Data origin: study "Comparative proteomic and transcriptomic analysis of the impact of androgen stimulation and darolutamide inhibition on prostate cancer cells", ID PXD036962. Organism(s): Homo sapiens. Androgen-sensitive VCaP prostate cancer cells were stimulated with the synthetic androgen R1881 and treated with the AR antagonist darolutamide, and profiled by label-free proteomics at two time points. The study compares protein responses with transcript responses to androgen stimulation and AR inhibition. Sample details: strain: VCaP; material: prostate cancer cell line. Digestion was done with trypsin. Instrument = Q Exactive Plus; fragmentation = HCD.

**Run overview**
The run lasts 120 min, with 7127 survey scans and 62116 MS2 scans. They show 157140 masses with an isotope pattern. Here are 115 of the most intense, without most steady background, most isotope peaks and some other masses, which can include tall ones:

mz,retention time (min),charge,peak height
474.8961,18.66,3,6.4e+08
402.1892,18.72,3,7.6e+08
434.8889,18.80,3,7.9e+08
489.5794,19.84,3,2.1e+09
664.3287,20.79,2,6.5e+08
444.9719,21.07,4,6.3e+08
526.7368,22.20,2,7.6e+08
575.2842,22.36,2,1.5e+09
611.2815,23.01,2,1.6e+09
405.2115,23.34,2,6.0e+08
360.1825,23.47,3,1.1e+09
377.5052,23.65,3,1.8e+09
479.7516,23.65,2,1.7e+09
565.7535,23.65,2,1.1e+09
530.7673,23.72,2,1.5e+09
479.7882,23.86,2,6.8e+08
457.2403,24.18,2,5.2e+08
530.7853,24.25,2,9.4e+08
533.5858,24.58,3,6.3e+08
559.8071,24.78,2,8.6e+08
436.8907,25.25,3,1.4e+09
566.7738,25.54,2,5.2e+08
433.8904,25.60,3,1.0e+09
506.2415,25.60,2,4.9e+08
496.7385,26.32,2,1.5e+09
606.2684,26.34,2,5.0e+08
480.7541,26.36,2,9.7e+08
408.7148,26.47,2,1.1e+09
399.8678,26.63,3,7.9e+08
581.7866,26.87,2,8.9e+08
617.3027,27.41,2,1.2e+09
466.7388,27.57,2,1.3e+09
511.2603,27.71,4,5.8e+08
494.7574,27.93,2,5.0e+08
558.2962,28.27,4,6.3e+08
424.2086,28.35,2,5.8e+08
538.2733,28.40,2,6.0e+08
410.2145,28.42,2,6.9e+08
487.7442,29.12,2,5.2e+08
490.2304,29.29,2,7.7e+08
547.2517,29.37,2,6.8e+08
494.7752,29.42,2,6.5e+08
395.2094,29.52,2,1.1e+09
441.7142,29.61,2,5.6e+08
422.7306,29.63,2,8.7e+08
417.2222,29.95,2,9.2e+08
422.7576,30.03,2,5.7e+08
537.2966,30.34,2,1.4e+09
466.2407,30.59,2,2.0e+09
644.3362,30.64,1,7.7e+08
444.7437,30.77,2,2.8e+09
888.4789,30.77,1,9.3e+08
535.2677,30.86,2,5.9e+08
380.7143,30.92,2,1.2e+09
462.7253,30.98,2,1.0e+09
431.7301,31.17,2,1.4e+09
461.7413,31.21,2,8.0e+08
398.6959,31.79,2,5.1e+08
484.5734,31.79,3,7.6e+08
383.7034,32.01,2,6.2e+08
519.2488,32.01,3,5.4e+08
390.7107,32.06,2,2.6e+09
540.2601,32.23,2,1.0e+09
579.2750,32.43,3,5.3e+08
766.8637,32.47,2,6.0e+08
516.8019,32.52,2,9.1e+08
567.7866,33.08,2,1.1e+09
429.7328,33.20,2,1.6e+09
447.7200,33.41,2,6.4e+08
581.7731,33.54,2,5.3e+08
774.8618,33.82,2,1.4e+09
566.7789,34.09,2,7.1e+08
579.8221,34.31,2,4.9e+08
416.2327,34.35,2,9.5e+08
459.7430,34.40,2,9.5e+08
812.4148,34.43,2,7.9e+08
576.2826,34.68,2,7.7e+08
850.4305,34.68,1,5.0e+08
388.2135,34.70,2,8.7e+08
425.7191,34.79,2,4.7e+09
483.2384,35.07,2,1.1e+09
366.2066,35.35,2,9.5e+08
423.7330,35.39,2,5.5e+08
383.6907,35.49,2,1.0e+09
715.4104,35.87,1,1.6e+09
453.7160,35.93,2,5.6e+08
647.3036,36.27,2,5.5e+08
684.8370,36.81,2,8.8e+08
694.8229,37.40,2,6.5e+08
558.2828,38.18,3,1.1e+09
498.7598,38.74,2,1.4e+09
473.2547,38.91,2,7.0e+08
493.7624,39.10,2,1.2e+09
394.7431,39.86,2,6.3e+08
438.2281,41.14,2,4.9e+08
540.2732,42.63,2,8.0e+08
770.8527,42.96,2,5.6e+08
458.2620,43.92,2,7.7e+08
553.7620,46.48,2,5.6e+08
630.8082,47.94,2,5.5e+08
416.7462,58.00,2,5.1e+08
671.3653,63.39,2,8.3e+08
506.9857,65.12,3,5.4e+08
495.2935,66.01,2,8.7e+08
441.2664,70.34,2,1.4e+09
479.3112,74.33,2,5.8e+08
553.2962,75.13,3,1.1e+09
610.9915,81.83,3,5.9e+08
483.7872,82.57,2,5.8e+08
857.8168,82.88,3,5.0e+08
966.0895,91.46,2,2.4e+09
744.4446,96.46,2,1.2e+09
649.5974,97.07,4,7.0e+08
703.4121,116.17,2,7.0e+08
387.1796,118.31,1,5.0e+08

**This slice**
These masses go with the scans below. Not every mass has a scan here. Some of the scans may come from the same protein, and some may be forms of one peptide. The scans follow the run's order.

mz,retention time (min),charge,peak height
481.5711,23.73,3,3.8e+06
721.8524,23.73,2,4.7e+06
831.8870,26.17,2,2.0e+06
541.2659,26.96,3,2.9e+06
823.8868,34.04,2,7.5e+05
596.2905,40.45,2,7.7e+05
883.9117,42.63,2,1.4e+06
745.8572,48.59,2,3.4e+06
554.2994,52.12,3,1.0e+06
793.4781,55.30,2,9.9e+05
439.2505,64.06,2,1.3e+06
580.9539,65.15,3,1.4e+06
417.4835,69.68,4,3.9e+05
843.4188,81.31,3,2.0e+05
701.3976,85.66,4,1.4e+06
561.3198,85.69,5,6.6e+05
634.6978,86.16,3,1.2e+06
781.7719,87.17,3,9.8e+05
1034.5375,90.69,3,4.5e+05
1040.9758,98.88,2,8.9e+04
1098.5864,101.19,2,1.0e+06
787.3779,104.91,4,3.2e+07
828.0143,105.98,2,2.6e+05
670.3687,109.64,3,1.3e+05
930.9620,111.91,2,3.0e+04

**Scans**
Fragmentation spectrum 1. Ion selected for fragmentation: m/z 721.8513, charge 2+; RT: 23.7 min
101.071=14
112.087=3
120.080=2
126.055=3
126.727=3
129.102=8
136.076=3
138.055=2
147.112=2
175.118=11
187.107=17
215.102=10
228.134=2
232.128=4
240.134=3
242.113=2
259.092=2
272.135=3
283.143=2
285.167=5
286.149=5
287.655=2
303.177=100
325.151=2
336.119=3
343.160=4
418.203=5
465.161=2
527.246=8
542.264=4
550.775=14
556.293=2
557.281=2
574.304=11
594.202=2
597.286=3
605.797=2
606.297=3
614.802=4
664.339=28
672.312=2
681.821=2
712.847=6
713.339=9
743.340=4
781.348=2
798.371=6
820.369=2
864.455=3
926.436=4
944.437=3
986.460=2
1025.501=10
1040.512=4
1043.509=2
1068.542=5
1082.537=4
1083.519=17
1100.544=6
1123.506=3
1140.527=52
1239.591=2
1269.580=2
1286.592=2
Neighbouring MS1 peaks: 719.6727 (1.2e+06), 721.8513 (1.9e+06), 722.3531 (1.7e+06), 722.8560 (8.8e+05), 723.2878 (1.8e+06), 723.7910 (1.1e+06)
Putative peptide: DVQPGSVADRDQR
Estimated confidence: firm
Source protein: InaD-like protein (PATJ, Q8NI35)
Assignments: y1 at 175.118 | y2 at 303.177 | y3 at 418.203 | y4 at 574.304 | y10 at 1100.544 | y10++ at 550.775 | y11++ at 614.802 | y12++ at 664.339 | b2 at 215.102 | b3 at 343.160 | b10 at 1025.501 | b11 at 1140.527 | y2-H2O at 285.167 | y2-NH3 at 286.149 | y4-H2O at 556.293 | y4-NH3 at 557.281 | y6-NH3 at 743.340 | y9-NH3 at 986.460 | y10-H2O at 1082.537 | y10-NH3 at 1083.519 | y10-NH3++ at 542.264 | y11-H2O++ at 605.797 | y11-NH3++ at 606.297 | b3-H2O at 325.151 | b11-NH3 at 1123.506 | a2 at 187.107 | parent-H2O++ at 712.847 | parent-NH3++ at 713.339 | int VQ at 228.134 | int PGS at 242.113 | int DR at 272.135 | int PGSVAD at 527.246 | imm Q at 101.071 | imm R-NH3 at 112.087

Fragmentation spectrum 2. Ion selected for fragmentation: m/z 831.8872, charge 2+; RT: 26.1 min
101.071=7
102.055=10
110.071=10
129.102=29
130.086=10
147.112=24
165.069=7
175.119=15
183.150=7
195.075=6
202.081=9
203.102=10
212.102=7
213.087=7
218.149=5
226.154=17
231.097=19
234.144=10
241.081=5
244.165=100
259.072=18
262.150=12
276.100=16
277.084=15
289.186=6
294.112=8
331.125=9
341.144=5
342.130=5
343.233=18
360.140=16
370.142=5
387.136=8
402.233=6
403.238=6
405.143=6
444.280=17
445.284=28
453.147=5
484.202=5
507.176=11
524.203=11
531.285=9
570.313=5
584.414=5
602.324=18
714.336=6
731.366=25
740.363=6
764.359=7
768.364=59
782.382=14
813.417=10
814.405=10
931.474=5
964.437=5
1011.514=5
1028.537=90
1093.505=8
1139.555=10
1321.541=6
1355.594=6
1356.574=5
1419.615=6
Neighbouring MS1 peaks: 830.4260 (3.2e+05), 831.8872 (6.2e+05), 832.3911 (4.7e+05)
Putative peptide: TEEM(+15.99)QPTVEANQAAK
Estimated confidence: firm
Source protein: Intermembrane lipid transfer protein VPS13B (VPS13B, Q7Z7G8)
Assignments: y1 at 147.112 | y2 at 218.149 | y3 at 289.186 | y5 at 531.285 | y6 at 602.324 | y7 at 731.366 | y9 at 931.474 | y10 at 1028.537 | b2 at 231.097 | b3 at 360.140 | b4 at 507.176 | y1-H2O at 129.102 | y1-NH3 at 130.086 | y7-NH3 at 714.336 | y10-NH3 at 1011.514 | y11-NH3 at 1139.555 | b2-H2O at 213.087 | b3-H2O at 342.130 | b12-H2O at 1356.574 | a2 at 203.102 | int EM(+15.99)Q at 405.143 | imm Q at 101.071 | imm E at 102.055

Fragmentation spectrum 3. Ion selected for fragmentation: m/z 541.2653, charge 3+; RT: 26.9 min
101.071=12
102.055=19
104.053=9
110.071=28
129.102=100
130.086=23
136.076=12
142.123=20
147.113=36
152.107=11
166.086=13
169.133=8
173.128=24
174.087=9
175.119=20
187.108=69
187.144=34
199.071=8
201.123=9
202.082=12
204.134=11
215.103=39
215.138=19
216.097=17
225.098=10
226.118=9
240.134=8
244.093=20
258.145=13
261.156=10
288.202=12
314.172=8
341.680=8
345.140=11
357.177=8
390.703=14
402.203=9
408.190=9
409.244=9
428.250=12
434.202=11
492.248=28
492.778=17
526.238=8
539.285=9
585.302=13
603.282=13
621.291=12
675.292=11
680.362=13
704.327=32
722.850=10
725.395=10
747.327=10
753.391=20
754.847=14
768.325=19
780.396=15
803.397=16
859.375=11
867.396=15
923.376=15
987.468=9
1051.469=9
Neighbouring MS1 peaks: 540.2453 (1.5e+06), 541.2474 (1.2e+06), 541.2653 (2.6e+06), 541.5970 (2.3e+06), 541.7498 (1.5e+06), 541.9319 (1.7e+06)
Putative peptide: LTNELKEEQEM(+15.99)NK
Estimated confidence: firm
Source protein: BRCA1-associated protein (BRAP, Q7Z569)
Assignments: y1 at 147.113 | y2 at 261.156 | y3 at 408.190 | y7 at 923.376 | y8 at 1051.469 | y8++ at 526.238 | y11++ at 704.327 | y12++ at 754.847 | b2 at 215.138 | y1-H2O at 129.102 | y1-NH3 at 130.086 | y7-CH4SO at 859.375 | y8-CH4SO at 987.468 | y12-CH4SO++ at 722.850 | a2 at 187.144 | int TNE at 345.140 | int NEL at 357.177 | imm Q at 101.071 | imm E at 102.055 | imm M at 104.053

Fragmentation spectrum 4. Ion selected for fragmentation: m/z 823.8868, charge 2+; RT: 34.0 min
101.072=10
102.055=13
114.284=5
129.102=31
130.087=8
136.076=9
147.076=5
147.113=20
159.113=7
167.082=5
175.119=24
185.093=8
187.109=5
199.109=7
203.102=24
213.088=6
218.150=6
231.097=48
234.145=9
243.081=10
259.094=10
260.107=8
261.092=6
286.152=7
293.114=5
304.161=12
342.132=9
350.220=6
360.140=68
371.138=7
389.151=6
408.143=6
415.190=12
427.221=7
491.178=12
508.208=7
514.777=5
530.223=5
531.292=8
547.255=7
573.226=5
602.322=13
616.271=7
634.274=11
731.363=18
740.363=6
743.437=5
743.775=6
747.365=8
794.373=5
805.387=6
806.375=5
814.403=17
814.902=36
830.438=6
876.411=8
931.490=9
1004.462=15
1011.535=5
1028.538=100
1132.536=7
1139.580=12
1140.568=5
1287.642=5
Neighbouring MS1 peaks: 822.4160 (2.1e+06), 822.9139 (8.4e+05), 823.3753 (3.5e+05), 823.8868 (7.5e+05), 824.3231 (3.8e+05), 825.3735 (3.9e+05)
Against scan 2, this peptide measures about 16.00 Da lighter. The peaks in common include scan 2's b3, y1, y2, y5, y6, y7, y9 and y10. Moved by the same mass: scan 2's b4 to 491.178.
Putative peptide: TEEMQPTVEANQAAK
Estimated confidence: firm
Source protein: Intermembrane lipid transfer protein VPS13B (VPS13B, Q7Z7G8)
Assignments: y1 at 147.113 | y2 at 218.150 | y5 at 531.292 | y6 at 602.322 | y7 at 731.363 | y8 at 830.438 | y9 at 931.490 | y10 at 1028.538 | y10++ at 514.777 | y12 at 1287.642 | b2 at 231.097 | b3 at 360.140 | b4 at 491.178 | y1-H2O at 129.102 | y1-NH3 at 130.087 | y11-NH3 at 1139.580 | b2-H2O at 213.088 | b3-H2O at 342.132 | a2 at 203.102 | int PT at 199.109 | int EM-H2O at 243.081 | int EE at 259.094 | int MQ at 260.107 | int EM at 261.092 | int EMQ-H2O at 371.138 | int EMQ at 389.151 | int PTVE at 427.221 | imm Q at 101.072 | imm E at 102.055

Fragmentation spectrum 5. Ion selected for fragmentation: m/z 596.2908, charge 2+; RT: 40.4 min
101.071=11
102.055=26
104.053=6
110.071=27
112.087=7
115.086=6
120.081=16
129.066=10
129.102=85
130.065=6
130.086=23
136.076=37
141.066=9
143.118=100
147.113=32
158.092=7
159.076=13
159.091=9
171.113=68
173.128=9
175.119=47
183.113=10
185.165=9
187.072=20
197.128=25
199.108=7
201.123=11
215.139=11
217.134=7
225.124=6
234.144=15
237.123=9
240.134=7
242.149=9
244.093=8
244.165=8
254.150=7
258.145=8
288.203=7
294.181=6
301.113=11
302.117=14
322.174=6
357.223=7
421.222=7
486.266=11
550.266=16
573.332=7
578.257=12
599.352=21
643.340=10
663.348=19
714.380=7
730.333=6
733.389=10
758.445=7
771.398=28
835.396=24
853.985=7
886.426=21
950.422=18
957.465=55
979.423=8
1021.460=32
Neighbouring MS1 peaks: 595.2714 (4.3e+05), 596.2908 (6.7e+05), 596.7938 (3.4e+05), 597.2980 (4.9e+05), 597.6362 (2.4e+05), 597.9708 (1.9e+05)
Putative peptide: AVADGDLEM(+15.99)VR
Estimated confidence: firm
Source protein: Ankyrin repeat domain-containing protein 27 (ANKRD27, Q96NW4)
Assignments: y1 at 175.119 | y3 at 421.222 | y4 at 550.266 | y5 at 663.348 | y7 at 835.396 | y8 at 950.422 | y9 at 1021.460 | b2 at 171.113 | b3 at 242.149 | y1-NH3 at 158.092 | y3-CH4SO at 357.223 | y4-CH4SO at 486.266 | y5-CH4SO at 599.352 | y6-CH4SO at 714.380 | y7-CH4SO at 771.398 | y8-CH4SO at 886.426 | y9-CH4SO at 957.465 | a2 at 143.118 | int ADG at 244.093 | imm E at 102.055 | imm M at 104.053 | imm R-NH3 at 112.087

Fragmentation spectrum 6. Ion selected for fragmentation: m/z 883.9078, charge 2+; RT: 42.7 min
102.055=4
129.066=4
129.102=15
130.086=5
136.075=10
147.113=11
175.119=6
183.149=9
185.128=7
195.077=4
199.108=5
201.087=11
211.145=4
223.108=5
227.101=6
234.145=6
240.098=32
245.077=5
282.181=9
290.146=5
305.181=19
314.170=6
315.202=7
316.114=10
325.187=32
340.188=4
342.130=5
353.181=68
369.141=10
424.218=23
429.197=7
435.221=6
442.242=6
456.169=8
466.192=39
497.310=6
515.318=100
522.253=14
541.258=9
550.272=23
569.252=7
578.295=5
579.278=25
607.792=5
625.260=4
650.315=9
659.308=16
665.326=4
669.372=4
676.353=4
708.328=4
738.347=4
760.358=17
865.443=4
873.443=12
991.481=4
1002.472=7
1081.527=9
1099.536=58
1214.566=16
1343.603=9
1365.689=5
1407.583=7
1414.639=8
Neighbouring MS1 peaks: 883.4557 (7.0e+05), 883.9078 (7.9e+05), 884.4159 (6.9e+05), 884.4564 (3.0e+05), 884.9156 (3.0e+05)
Putative peptide: (-17.03)-QQIAEDPELTHSSSNK
Estimated confidence: good
Source protein: Ras-related protein Rab-23 (RAB23, Q9ULC3)
Assignments: y1 at 147.113 | y4 at 435.221 | y5 at 522.253 | y6 at 659.308 | y7 at 760.358 | y8 at 873.443 | y9 at 1002.472 | y10 at 1099.536 | y10++ at 550.272 | y11 at 1214.566 | y11++ at 607.792 | y12 at 1343.603 | y13 at 1414.639 | b2 at 240.098 | b3 at 353.181 | b4 at 424.218 | y1-H2O at 129.102 | y1-NH3 at 130.086 | y10-H2O at 1081.527 | a3 at 325.187 | int IA at 185.128 | int PE-CO at 199.108 | int AE at 201.087 | int PE at 227.101 | int ED at 245.077 | int IAE at 314.170 | int AED at 316.114 | int PEL at 340.188 | int EDP at 342.130 | int IAED at 429.197 | int PELTH at 578.295 | int PELTHS at 665.326 | imm E at 102.055

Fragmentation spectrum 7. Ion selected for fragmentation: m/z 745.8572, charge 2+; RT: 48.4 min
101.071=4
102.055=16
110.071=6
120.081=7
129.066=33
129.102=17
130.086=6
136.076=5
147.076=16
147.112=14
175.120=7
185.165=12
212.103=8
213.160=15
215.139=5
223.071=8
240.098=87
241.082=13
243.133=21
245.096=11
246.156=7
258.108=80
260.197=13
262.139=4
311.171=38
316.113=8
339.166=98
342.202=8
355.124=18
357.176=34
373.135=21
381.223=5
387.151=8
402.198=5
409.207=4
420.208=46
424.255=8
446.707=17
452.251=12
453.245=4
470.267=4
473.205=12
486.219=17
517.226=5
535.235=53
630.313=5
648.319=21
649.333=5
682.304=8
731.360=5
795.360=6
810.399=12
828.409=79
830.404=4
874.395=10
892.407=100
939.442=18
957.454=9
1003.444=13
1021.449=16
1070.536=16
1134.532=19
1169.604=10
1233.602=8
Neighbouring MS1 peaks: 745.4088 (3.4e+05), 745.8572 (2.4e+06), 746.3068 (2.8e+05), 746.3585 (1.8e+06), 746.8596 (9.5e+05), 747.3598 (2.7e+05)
Putative peptide: EQVLEPM(+15.99)LN(+0.98)GTDK
Estimated confidence: firm
Source protein: DNA topoisomerase 2-beta (TOP2B, Q02880)
Assignments: y1 at 147.112 | y2 at 262.139 | y4 at 420.208 | y5 at 535.235 | y6 at 648.319 | y7 at 795.360 | y8 at 892.407 | y8++ at 446.707 | y9 at 1021.449 | y10 at 1134.532 | y11 at 1233.602 | b2 at 258.108 | b3 at 357.176 | y1-H2O at 129.102 | y1-NH3 at 130.086 | y4-H2O at 402.198 | y5-H2O at 517.226 | y6-H2O at 630.313 | y7-CH4SO at 731.360 | y8-CH4SO at 828.409 | y8-H2O at 874.395 | y9-CH4SO at 957.454 | y9-H2O at 1003.444 | y10-CH4SO at 1070.536 | y11-CH4SO at 1169.604 | b2-H2O at 240.098 | b2-NH3 at 241.082 | b3-H2O at 339.166 | b4-H2O at 452.251 | b8-NH3 at 939.442 | a1 at 102.055 | int VL-CO at 185.165 | int VL at 213.160 | int LE-CO at 215.139 | int LE at 243.133 | int PM(+15.99) at 245.096 | int VLE at 342.202 | int PM(+15.99)LN(+0.98) at 473.205 | imm Q at 101.071

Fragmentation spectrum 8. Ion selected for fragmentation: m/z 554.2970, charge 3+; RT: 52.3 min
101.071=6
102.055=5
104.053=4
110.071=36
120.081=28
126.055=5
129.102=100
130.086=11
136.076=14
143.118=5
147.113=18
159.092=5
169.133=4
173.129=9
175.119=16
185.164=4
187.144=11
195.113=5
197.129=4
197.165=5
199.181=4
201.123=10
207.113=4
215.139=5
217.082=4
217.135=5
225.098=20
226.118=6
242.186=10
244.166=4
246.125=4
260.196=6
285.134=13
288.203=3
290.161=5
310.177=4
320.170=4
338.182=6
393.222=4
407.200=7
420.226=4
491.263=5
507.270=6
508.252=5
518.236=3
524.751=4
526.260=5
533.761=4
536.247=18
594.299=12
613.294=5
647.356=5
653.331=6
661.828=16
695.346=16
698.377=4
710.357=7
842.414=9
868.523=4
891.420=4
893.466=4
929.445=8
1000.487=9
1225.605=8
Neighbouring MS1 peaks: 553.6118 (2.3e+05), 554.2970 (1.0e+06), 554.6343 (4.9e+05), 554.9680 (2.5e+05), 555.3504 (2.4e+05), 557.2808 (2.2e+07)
Putative peptide: LKPPPQASFTSNAFR
Estimated confidence: firm
Source protein: Ashwin (C2orf49, Q9BVC5)
Assignments: y1 at 175.119 | y3 at 393.222 | y4 at 507.270 | y5 at 594.299 | y6 at 695.346 | y7 at 842.414 | y8 at 929.445 | y9 at 1000.487 | y11 at 1225.605 | y11++ at 613.294 | y12++ at 661.828 | y13++ at 710.357 | b2 at 242.186 | int PPPQ at 420.226 | int PPPQA at 491.263 | imm Q at 101.071 | imm F at 120.081

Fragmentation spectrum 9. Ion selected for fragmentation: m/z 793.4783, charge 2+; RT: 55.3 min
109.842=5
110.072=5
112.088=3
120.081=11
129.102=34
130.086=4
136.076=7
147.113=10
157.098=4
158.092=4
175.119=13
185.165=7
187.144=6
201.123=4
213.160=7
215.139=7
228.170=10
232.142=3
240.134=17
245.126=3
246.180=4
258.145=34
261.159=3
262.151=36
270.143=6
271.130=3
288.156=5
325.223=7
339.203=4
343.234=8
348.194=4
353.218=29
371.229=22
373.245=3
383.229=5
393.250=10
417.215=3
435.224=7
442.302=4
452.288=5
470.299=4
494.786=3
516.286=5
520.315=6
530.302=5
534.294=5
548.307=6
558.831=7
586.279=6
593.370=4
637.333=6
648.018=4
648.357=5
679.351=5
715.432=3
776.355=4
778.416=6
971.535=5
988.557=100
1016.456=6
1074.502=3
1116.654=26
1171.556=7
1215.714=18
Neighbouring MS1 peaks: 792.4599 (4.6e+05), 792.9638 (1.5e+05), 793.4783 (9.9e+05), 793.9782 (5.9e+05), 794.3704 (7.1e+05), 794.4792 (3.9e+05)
Putative peptide: GVTIVKPIVYGNVAR
Estimated confidence: firm
Source protein: YEATS domain-containing protein 4 (YEATS4, O95619)
Assignments: y1 at 175.119 | y5 at 516.286 | y6 at 679.351 | y7 at 778.416 | y9 at 988.557 | y9++ at 494.786 | y10 at 1116.654 | y10++ at 558.831 | y11 at 1215.714 | y13++ at 715.432 | b2 at 157.098 | b3 at 258.145 | b4 at 371.229 | b5 at 470.299 | y1-NH3 at 158.092 | y9-NH3 at 971.535 | b3-H2O at 240.134 | b4-H2O at 353.218 | b5-H2O at 452.288 | a2 at 129.102 | a4 at 343.234 | a5 at 442.302 | int IV-CO at 185.165 | int TI-CO at 187.144 | int VT at 201.123 | int IV at 213.160 | int TI at 215.139 | int VK at 228.170 | int VKP at 325.223 | imm R-NH3 at 112.088 | imm Y at 136.076

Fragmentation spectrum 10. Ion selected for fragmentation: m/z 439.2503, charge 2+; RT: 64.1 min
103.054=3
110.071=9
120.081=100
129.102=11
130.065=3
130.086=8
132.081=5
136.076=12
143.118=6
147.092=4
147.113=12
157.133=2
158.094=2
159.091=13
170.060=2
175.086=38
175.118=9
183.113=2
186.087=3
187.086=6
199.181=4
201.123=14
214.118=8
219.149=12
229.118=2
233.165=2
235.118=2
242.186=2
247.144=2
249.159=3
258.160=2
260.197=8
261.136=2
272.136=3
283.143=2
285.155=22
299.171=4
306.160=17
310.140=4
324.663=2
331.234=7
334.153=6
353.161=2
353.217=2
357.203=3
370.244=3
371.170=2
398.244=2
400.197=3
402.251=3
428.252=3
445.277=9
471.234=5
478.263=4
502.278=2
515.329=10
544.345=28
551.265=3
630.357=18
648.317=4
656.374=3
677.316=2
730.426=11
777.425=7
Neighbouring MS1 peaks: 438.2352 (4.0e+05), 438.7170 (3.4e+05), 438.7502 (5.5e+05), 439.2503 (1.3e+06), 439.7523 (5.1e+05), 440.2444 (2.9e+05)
Putative peptide: FWVNALK
Estimated confidence: firm
Source protein: Plexin-B3 (PLXNB3, Q9ULL4)
Assignments: y1 at 147.113 | y2 at 260.197 | y3 at 331.234 | y4 at 445.277 | y5 at 544.345 | y6 at 730.426 | b2 at 334.153 | y1-H2O at 129.102 | y1-NH3 at 130.086 | y2-H2O at 242.186 | y4-NH3 at 428.252 | y6-NH3++ at 357.203 | a2 at 306.160 | int NA-CO at 158.094 | int NA at 186.087 | int VN at 214.118 | int VNA at 285.155 | int NAL at 299.171 | int WVN at 400.197 | int WVNA at 471.234 | imm F at 120.081 | imm W at 159.091

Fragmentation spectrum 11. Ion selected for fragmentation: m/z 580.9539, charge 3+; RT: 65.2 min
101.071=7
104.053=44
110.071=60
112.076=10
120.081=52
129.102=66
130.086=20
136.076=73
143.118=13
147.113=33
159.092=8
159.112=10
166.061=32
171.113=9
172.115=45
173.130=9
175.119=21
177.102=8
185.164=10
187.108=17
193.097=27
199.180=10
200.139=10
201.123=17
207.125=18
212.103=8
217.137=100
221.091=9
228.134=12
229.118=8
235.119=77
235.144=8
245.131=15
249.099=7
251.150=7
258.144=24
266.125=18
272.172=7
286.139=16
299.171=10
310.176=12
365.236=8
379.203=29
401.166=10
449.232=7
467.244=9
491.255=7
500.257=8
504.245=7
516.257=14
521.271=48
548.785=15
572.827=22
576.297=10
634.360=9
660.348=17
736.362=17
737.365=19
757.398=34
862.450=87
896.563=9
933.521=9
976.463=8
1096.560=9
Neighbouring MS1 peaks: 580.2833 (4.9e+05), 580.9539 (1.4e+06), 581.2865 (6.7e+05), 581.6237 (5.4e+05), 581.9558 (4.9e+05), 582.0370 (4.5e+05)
Putative peptide: MLDGLDPHPMLPNYK
Estimated confidence: firm
Source protein: DNA topoisomerase 2-beta (TOP2B, Q02880)
Assignments: y1 at 147.113 | y2 at 310.176 | y4 at 521.271 | y5 at 634.360 | y7 at 862.450 | y8++ at 500.257 | y9 at 1096.560 | y9++ at 548.785 | b2 at 245.131 | b9 at 976.463 | y1-H2O at 129.102 | y1-NH3 at 130.086 | y4-NH3 at 504.245 | a2 at 217.137 | int LDG at 286.139 | int DGLD at 401.166 | int PHPML at 576.297 | imm M at 104.053 | imm H at 110.071 | imm Y at 136.076

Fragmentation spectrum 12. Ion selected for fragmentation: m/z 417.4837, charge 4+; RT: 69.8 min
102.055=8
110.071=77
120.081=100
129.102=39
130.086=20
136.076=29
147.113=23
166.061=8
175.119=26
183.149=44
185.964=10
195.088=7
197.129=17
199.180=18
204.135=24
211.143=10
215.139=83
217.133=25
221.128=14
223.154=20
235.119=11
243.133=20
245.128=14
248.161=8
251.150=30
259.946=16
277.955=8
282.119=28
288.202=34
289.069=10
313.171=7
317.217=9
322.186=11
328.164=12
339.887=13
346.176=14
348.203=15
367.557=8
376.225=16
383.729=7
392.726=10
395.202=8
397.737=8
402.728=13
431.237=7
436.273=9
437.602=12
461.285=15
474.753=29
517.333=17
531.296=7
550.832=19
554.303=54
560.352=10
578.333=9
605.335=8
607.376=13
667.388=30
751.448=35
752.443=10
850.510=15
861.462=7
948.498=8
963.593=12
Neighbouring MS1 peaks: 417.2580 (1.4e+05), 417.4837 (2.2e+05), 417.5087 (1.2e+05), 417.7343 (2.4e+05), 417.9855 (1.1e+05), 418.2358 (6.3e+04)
Putative peptide: LPFTFLSGHIHELR
Estimated confidence: firm
Source protein: Intermembrane lipid transfer protein VPS13B (VPS13B, Q7Z7G8)
Assignments: y1 at 175.119 | y2 at 288.202 | y4 at 554.303 | y5 at 667.388 | y6++ at 402.728 | y7 at 861.462 | y7++ at 431.237 | y8 at 948.498 | y8++ at 474.753 | y9++ at 531.296 | b2 at 211.143 | a2 at 183.149 | int SGH at 282.119 | int PFT-H2O at 328.164 | int PFT at 346.176 | int LSGH at 395.202 | imm E at 102.055 | imm H at 110.071 | imm F at 120.081
Apparently also in the isolation window: IEIPIHIVPHVTIGK/4 at m/z 417.26, with y1 at 147.113 | y2 at 204.135 | b2 at 243.133 | y3 at 317.217 | y5 at 517.333 | y7 at 751.448 | y8 at 850.510 | y9 at 963.593

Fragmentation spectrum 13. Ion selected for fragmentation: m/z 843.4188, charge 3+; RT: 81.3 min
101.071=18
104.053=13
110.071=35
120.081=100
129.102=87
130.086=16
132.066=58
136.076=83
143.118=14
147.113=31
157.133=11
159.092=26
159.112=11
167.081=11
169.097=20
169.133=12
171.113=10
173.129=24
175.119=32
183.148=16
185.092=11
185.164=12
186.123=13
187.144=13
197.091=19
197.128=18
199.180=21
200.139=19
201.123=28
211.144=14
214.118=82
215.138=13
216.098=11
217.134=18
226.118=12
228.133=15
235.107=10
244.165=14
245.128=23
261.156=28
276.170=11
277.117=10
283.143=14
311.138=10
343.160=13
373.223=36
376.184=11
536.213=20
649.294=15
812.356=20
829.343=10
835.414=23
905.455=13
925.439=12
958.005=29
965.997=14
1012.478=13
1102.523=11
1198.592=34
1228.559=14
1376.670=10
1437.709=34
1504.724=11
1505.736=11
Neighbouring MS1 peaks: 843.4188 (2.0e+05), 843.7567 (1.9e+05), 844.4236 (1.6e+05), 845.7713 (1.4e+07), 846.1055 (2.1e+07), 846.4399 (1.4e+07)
Putative peptide: VNIDFEPFKPINTSLYLC(+57.02)DNK at M+1
Estimated confidence: tentative
Alternative assignments: VNIDFEPFKPIN(+0.98)TSLYLC(+57.02)DNK, speculative
The extra dalton could be deamidation or an isotope peak.
Source protein: Eukaryotic peptide chain release factor subunit 1 (ETF1, P62495), if the peptide is right
Assignments, taking the likeliest candidate: y1 at 147.113 | y2 at 261.156 | y3 at 376.184 | y4 at 536.213 | y5 at 649.294 | y6 at 812.356 | y7 at 925.439 | y8 at 1012.478 | y12 at 1437.709 | y15++ at 905.455 | b2 at 214.118 | y1-H2O at 129.102 | y1-NH3 at 130.086 | b2-NH3 at 197.091 | a2 at 186.123 | int NID at 343.160 | int PFK at 373.223 | imm F at 120.081 | imm Y at 136.076

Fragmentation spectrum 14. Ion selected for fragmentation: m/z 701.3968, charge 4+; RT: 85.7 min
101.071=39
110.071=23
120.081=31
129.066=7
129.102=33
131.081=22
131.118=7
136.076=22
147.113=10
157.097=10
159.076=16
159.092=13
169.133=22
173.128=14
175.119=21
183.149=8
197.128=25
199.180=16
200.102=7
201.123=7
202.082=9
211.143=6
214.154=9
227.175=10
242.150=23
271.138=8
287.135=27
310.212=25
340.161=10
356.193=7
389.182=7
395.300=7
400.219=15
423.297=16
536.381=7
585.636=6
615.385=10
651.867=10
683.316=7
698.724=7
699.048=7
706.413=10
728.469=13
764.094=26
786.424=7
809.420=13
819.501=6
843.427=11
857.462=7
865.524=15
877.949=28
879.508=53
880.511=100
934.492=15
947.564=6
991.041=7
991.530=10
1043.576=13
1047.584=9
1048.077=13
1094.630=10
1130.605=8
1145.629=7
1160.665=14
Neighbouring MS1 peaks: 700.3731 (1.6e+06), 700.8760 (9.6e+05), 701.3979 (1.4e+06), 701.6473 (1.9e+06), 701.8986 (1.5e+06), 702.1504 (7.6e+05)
Putative peptide: SAQLLPVLLLHAEDHATQHLEVVLR
Estimated confidence: firm
Source protein: Dynein axonemal assembly factor 5 (DNAAF5, Q86Y56)
Assignments: y1 at 175.119 | y5 at 615.385 | y6 at 728.469 | y7 at 865.524 | y9 at 1094.630 | y11++ at 651.867 | y14++ at 809.420 | y15++ at 877.949 | y15+++ at 585.636 | y16++ at 934.492 | y17++ at 991.041 | y18++ at 1047.584 | y18+++ at 698.724 | y20++ at 1145.629 | y20+++ at 764.094 | b2 at 159.076 | b3 at 287.135 | b4 at 400.219 | a2 at 131.081 | int LPV at 310.212 | int LLPV at 423.297 | int PVLLL at 536.381 | imm Q at 101.071 | imm H at 110.071 | y18++ isotope at 1048.077

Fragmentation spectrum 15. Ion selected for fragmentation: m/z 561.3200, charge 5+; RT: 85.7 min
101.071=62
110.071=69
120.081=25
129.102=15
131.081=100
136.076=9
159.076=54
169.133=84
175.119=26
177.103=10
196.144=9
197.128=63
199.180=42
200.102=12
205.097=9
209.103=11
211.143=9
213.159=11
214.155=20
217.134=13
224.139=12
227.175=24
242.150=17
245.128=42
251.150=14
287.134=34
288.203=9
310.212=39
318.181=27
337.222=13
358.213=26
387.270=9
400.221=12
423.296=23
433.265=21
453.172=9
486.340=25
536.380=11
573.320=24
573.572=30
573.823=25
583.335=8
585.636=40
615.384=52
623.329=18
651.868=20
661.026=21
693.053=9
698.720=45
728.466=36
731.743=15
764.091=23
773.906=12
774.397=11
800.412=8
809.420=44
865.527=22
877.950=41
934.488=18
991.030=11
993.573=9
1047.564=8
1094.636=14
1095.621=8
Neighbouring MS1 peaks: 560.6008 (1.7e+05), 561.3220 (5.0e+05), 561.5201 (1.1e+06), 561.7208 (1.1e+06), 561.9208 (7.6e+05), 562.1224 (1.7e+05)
The same neutral mass as scan 14, at another charge and at about the same time. The peaks in common include scan 14's y14++, y15++, y15+++, y16++, y17++, y18++, y18+++ and y20+++.
Putative peptide: SAQLLPVLLLHAEDHATQHLEVVLR
Estimated confidence: firm
Source protein: Dynein axonemal assembly factor 5 (DNAAF5, Q86Y56)
Assignments: y1 at 175.119 | y2 at 288.203 | y3 at 387.270 | y4 at 486.340 | y5 at 615.384 | y6 at 728.466 | y7 at 865.527 | y7++ at 433.265 | y8 at 993.573 | y9 at 1094.636 | y10++ at 583.335 | y11++ at 651.868 | y13++ at 773.906 | y14++ at 809.420 | y15++ at 877.950 | y15+++ at 585.636 | y16++ at 934.488 | y16+++ at 623.329 | y17++ at 991.030 | y17+++ at 661.026 | y18++ at 1047.564 | y18+++ at 698.720 | y19+++ at 731.743 | y20+++ at 764.091 | b2 at 159.076 | b3 at 287.134 | b4 at 400.221 | y14-H2O++ at 800.412 | a2 at 131.081 | int PV-CO at 169.133 | int PV at 197.128 | int LL-CO at 199.180 | int AQ at 200.102 | int HA at 209.103 | int LP at 211.143 | int VL at 213.159 | int QL-CO at 214.155 | int LL at 227.175 | int QL at 242.150 | int LH at 251.150 | int LPV at 310.212 | int LLPV at 423.296 | int HAED at 453.172 | int PVLLL at 536.380 | imm Q at 101.071 | imm H at 110.071

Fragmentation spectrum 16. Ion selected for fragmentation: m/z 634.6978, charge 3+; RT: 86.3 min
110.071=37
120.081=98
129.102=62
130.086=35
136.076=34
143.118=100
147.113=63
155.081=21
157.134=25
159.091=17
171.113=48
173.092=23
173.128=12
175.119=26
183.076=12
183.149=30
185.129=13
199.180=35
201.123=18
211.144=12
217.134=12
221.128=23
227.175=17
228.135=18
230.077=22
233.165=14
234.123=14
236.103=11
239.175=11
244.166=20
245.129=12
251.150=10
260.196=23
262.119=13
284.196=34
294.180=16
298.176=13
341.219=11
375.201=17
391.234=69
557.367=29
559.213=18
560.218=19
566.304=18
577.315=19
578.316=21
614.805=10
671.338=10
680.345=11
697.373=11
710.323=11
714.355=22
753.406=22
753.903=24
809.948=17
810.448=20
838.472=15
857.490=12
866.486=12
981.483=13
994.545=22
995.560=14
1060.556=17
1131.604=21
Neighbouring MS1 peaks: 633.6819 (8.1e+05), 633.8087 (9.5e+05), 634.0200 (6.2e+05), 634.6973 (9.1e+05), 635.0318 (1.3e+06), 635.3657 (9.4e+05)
Putative peptide: GLLINFIHHNWPSLLK
Estimated confidence: firm
Source protein: DNA topoisomerase 2-beta (TOP2B, Q02880)
Assignments: y1 at 147.113 | y2 at 260.196 | y5 at 557.367 | y7 at 857.490 | y8 at 994.545 | y9 at 1131.604 | y9++ at 566.304 | y12++ at 753.406 | y13++ at 809.948 | y14++ at 866.486 | b2 at 171.113 | b3 at 284.196 | y1-H2O at 129.102 | y1-NH3 at 130.086 | a2 at 143.118 | int SL-CO at 173.128 | int LL-CO at 199.180 | int SL at 201.123 | int LL at 227.175 | int IN at 228.135 | int NF-CO at 234.123 | int IH at 251.150 | int NF at 262.119 | int PSL at 298.176 | int LIN at 341.219 | int INF at 375.201 | imm H at 110.071 | imm F at 120.081 | imm W at 159.091 | y12++ isotope at 753.903 | y13++ isotope at 810.448

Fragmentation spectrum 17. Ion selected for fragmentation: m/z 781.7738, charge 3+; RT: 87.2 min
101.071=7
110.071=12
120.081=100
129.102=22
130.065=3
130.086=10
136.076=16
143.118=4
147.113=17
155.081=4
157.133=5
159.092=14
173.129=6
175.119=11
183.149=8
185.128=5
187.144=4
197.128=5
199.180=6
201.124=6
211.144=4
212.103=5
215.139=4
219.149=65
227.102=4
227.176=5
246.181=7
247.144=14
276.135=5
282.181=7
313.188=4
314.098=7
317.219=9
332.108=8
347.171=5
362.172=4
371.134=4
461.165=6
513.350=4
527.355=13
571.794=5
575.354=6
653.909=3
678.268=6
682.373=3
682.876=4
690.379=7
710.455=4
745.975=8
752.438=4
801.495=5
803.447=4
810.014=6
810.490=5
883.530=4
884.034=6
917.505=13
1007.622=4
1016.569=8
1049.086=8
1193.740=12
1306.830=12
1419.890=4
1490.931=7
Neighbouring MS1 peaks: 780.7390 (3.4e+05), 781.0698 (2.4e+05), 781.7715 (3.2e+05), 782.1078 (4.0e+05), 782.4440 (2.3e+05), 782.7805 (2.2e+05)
Putative peptide: FVDDTFQAILSVNRPIPIAVK
Estimated confidence: firm
Source protein: Plexin-B3 (PLXNB3, Q9ULL4)
Assignments: y1 at 147.113 | y2 at 246.181 | y3 at 317.219 | y5 at 527.355 | y9 at 1007.622 | y11 at 1193.740 | y12 at 1306.830 | y12++ at 653.909 | y13 at 1419.890 | y13++ at 710.455 | y14 at 1490.931 | y14++ at 745.975 | y15++ at 810.014 | y16++ at 883.530 | y19++ at 1049.086 | b2 at 247.144 | b3 at 362.172 | y1-H2O at 129.102 | y1-NH3 at 130.086 | y15-NH3++ at 801.495 | a2 at 219.149 | int AI-CO at 157.133 | int LS-CO at 173.129 | int PI-CO at 183.149 | int AI at 185.128 | int IL-CO at 199.180 | int LS at 201.124 | int PI at 211.144 | int IL at 227.176 | int FQ at 276.135 | int PIA at 282.181 | int QAI at 313.188 | int DDT-H2O at 314.098 | int DDT at 332.108 | int FQA at 347.171 | imm Q at 101.071 | imm F at 120.081 | y16++ isotope at 884.034

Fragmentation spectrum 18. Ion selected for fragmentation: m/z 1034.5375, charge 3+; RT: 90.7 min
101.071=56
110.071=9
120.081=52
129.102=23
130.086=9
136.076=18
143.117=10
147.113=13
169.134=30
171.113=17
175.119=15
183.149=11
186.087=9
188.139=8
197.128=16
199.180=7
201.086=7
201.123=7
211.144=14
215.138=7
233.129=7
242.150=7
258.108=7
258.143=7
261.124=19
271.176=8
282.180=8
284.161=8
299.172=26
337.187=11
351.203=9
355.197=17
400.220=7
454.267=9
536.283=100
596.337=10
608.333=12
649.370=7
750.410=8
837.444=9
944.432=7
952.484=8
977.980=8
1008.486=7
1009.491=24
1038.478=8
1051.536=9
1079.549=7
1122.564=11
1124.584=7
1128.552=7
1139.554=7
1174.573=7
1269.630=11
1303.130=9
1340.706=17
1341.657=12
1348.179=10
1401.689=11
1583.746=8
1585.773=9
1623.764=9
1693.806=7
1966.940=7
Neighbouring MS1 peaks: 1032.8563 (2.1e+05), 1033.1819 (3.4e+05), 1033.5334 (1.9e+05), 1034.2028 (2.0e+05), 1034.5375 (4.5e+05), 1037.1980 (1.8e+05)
Putative peptide: LGQPVSAVAALQADGHMIAFLGDTQGQLYK at M+2
Estimated confidence: fair
Alternative assignments: LGQPVSAVAALQ(+0.98)ADGHMIAFLGDTQGQLYK at M+1, speculative
The extra dalton could be deamidation or an isotope peak.
Source protein: Plexin-B3 (PLXNB3, Q9ULL4)
Assignments, taking the likeliest candidate: y1 at 147.113 | y5 at 608.333 | y7 at 837.444 | y8 at 952.484 | y9 at 1009.491 | y10 at 1122.564 | y11 at 1269.630 | y12 at 1340.706 | y22++ at 1174.573 | b2 at 171.113 | b3 at 299.172 | y1-H2O at 129.102 | y1-NH3 at 130.086 | y19-NH3++ at 1038.478 | a2 at 143.117 | a3 at 271.176 | int AVA at 242.150 | int VSA at 258.143 | int PVS at 284.161 | int PVSA at 355.197 | int PVSAV at 454.267 | imm Q at 101.071 | imm H at 110.071 | imm F at 120.081 | imm Y at 136.076

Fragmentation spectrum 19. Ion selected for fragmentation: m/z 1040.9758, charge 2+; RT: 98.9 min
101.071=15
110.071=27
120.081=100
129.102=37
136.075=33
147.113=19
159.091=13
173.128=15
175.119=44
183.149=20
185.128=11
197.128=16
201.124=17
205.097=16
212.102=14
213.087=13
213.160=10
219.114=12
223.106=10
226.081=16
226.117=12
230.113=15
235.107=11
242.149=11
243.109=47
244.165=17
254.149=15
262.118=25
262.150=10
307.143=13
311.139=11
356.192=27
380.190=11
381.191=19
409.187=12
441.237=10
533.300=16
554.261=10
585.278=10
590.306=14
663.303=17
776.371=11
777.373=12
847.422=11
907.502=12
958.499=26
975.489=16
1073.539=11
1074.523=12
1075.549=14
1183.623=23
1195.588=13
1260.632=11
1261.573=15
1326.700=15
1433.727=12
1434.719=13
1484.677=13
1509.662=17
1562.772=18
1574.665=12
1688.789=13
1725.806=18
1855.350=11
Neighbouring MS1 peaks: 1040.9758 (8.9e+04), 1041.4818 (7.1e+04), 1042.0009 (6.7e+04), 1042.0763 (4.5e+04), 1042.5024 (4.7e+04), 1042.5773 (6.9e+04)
Putative peptide: unidentified

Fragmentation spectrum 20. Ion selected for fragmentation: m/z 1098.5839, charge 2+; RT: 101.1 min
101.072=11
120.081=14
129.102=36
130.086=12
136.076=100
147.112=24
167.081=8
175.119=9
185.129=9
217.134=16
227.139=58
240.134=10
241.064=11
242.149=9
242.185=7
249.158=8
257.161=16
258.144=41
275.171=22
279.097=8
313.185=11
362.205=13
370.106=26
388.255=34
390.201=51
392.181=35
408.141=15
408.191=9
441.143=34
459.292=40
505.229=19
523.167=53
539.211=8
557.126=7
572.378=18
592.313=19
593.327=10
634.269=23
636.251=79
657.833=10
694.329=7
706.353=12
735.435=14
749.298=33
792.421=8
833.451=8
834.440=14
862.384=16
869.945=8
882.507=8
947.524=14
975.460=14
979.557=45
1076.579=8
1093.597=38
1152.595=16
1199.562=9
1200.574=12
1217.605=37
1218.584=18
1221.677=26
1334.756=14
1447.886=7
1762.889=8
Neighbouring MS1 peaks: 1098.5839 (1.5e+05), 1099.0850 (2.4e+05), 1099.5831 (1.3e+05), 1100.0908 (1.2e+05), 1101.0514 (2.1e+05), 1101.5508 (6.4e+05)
Putative peptide: (+42.01)-ALYDEDLLKNPFYLALQK
Estimated confidence: firm
Source protein: Ankyrin repeat domain-containing protein 27 (ANKRD27, Q96NW4)
Assignments: y1 at 147.112 | y2 at 275.171 | y3 at 388.255 | y4 at 459.292 | y5 at 572.378 | y6 at 735.435 | y7 at 882.507 | y8 at 979.557 | y9 at 1093.597 | b2 at 227.139 | b3 at 390.201 | b4 at 505.229 | b5 at 634.269 | b6 at 749.298 | b7 at 862.384 | b8 at 975.460 | b10 at 1217.605 | b11++ at 657.833 | y1-H2O at 129.102 | y1-NH3 at 130.086 | y2-H2O at 257.161 | y2-NH3 at 258.144 | y9-NH3 at 1076.579 | b10-NH3 at 1200.574 | a3 at 362.205 | int LA at 185.129 | int LQ at 242.149 | int LK at 242.185 | int YD at 279.097 | int ALQ at 313.185 | int LYD at 392.181 | int YDE at 408.141 | int PFY at 408.191 | int YDED at 523.167 | int PFYLA at 592.313 | imm Q at 101.072 | imm F at 120.081 | imm Y at 136.076

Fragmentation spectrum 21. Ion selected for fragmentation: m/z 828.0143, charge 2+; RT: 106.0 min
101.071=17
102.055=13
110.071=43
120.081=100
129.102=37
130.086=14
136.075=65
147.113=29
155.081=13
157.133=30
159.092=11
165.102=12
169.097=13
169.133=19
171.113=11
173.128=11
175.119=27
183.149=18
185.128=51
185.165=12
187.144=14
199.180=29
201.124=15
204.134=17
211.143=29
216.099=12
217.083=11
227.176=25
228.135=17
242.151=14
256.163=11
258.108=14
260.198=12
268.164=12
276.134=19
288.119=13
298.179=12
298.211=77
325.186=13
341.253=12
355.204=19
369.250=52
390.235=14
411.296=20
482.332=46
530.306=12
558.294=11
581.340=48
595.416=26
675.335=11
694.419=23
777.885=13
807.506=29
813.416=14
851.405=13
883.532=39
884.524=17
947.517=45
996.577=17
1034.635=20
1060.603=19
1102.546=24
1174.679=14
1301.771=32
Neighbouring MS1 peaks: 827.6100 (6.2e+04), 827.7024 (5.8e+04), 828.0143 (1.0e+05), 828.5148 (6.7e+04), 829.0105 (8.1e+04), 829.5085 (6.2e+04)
Putative peptide: AILLAILPM(+15.99)SLLSVGK
Estimated confidence: firm
Source protein: Dolichyl pyrophosphate Glc1Man9GlcNAc2 alpha-1,3-glucosyltransferase (ALG8, Q9BVK2)
Assignments: y1 at 147.113 | y2 at 204.134 | y4 at 390.235 | y9 at 947.517 | y10 at 1060.603 | b2 at 185.128 | b3 at 298.211 | b4 at 411.296 | b5 at 482.332 | b6 at 595.416 | y1-H2O at 129.102 | y1-NH3 at 130.086 | a2 at 157.133 | int PM(+15.99)SLL at 558.294

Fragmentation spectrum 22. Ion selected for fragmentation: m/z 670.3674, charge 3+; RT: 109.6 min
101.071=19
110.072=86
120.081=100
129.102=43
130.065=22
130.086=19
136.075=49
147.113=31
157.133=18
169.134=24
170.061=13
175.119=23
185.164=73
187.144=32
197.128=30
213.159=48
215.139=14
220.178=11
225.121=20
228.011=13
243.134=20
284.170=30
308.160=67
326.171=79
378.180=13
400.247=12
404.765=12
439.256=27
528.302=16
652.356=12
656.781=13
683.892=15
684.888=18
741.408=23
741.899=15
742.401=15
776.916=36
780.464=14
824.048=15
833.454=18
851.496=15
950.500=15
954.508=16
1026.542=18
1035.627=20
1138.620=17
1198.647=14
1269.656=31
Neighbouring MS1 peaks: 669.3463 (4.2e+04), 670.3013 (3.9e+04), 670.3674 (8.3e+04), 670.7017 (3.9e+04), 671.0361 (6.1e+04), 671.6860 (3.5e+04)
Putative peptide: (+27.99)-LTTLADLFRPPIDLMHK
Estimated confidence: good
Source protein: UBX domain-containing protein 7 (UBXN7, O94888)
Assignments: y1 at 147.113 | y2 at 284.170 | y8 at 950.500 | y13++ at 776.916 | y14++ at 833.454 | b2 at 243.134 | b5 at 528.302 | b12++ at 683.892 | b13++ at 741.408 | y1-H2O at 129.102 | y1-NH3 at 130.086 | b2-H2O at 225.121 | b3-H2O at 326.171 | b4-H2O at 439.256 | b10-H2O at 1138.620 | a2 at 215.139 | imm H at 110.072 | imm F at 120.081

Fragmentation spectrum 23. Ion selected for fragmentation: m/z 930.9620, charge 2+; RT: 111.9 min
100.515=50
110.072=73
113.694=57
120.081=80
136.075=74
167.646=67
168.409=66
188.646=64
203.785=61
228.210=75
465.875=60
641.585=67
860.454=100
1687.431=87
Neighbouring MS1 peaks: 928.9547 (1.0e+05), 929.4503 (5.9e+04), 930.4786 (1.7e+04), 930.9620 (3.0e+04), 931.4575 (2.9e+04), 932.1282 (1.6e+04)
Putative peptide: unassigned

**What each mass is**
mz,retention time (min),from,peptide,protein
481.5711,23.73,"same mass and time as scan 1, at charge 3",DVQPGSVADRDQR,PATJ
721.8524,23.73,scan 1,DVQPGSVADRDQR,PATJ
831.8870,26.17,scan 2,TEEM(+15.99)QPTVEANQAAK,VPS13B
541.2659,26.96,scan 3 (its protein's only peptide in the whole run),LTNELKEEQEM(+15.99)NK,BRAP (rests on one peptide)
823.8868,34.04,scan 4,TEEMQPTVEANQAAK,VPS13B
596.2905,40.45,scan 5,AVADGDLEM(+15.99)VR,ANKRD27
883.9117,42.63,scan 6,(-17.03)-QQIAEDPELTHSSSNK,RAB23
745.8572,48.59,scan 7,EQVLEPM(+15.99)LN(+0.98)GTDK,TOP2B
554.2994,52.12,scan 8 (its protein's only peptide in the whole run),LKPPPQASFTSNAFR,C2orf49 (rests on one peptide)
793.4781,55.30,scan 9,GVTIVKPIVYGNVAR,YEATS4
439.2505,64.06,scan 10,FWVNALK,PLXNB3
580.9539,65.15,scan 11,MLDGLDPHPMLPNYK,TOP2B
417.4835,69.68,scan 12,LPFTFLSGHIHELR,VPS13B
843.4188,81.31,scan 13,VNIDFEPFKPINTSLYLC(+57.02)DNK at M+1 (only a guess),"ETF1, if the peptide is right"
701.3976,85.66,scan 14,SAQLLPVLLLHAEDHATQHLEVVLR,DNAAF5
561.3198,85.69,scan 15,SAQLLPVLLLHAEDHATQHLEVVLR,DNAAF5
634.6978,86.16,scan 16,GLLINFIHHNWPSLLK,TOP2B
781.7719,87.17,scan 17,FVDDTFQAILSVNRPIPIAVK,PLXNB3
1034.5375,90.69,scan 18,LGQPVSAVAALQADGHMIAFLGDTQGQLYK at M+2 (uncertain),PLXNB3
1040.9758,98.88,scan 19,no label,-
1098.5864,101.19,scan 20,(+42.01)-ALYDEDLLKNPFYLALQK,ANKRD27
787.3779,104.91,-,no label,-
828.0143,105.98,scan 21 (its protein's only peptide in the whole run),AILLAILPM(+15.99)SLLSVGK,ALG8 (rests on one peptide)
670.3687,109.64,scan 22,(+27.99)-LTTLADLFRPPIDLMHK,UBXN7
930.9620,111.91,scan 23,no label,-

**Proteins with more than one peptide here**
- Scans 2, 4 and 12: 2 peptides of Intermembrane lipid transfer protein VPS13B (VPS13B, Q7Z7G8). These scans cover residues 53-66 and 1561-1575 of its 4022 residues.
- Scans 5 and 20: 2 peptides of Ankyrin repeat domain-containing protein 27 (ANKRD27, Q96NW4). These scans cover residues 2-19 and 676-686 of its 1050 residues.
- Scans 7, 11 and 16: 3 peptides of DNA topoisomerase 2-beta (TOP2B, Q02880). These scans cover residues 572-587, 900-914 and 958-970 of its 1626 residues.
- Scans 10, 17 and 18: 3 peptides of Plexin-B3 (PLXNB3, Q9ULL4). These scans cover residues 393-422, 1706-1726 and 1759-1765 of its 1909 residues.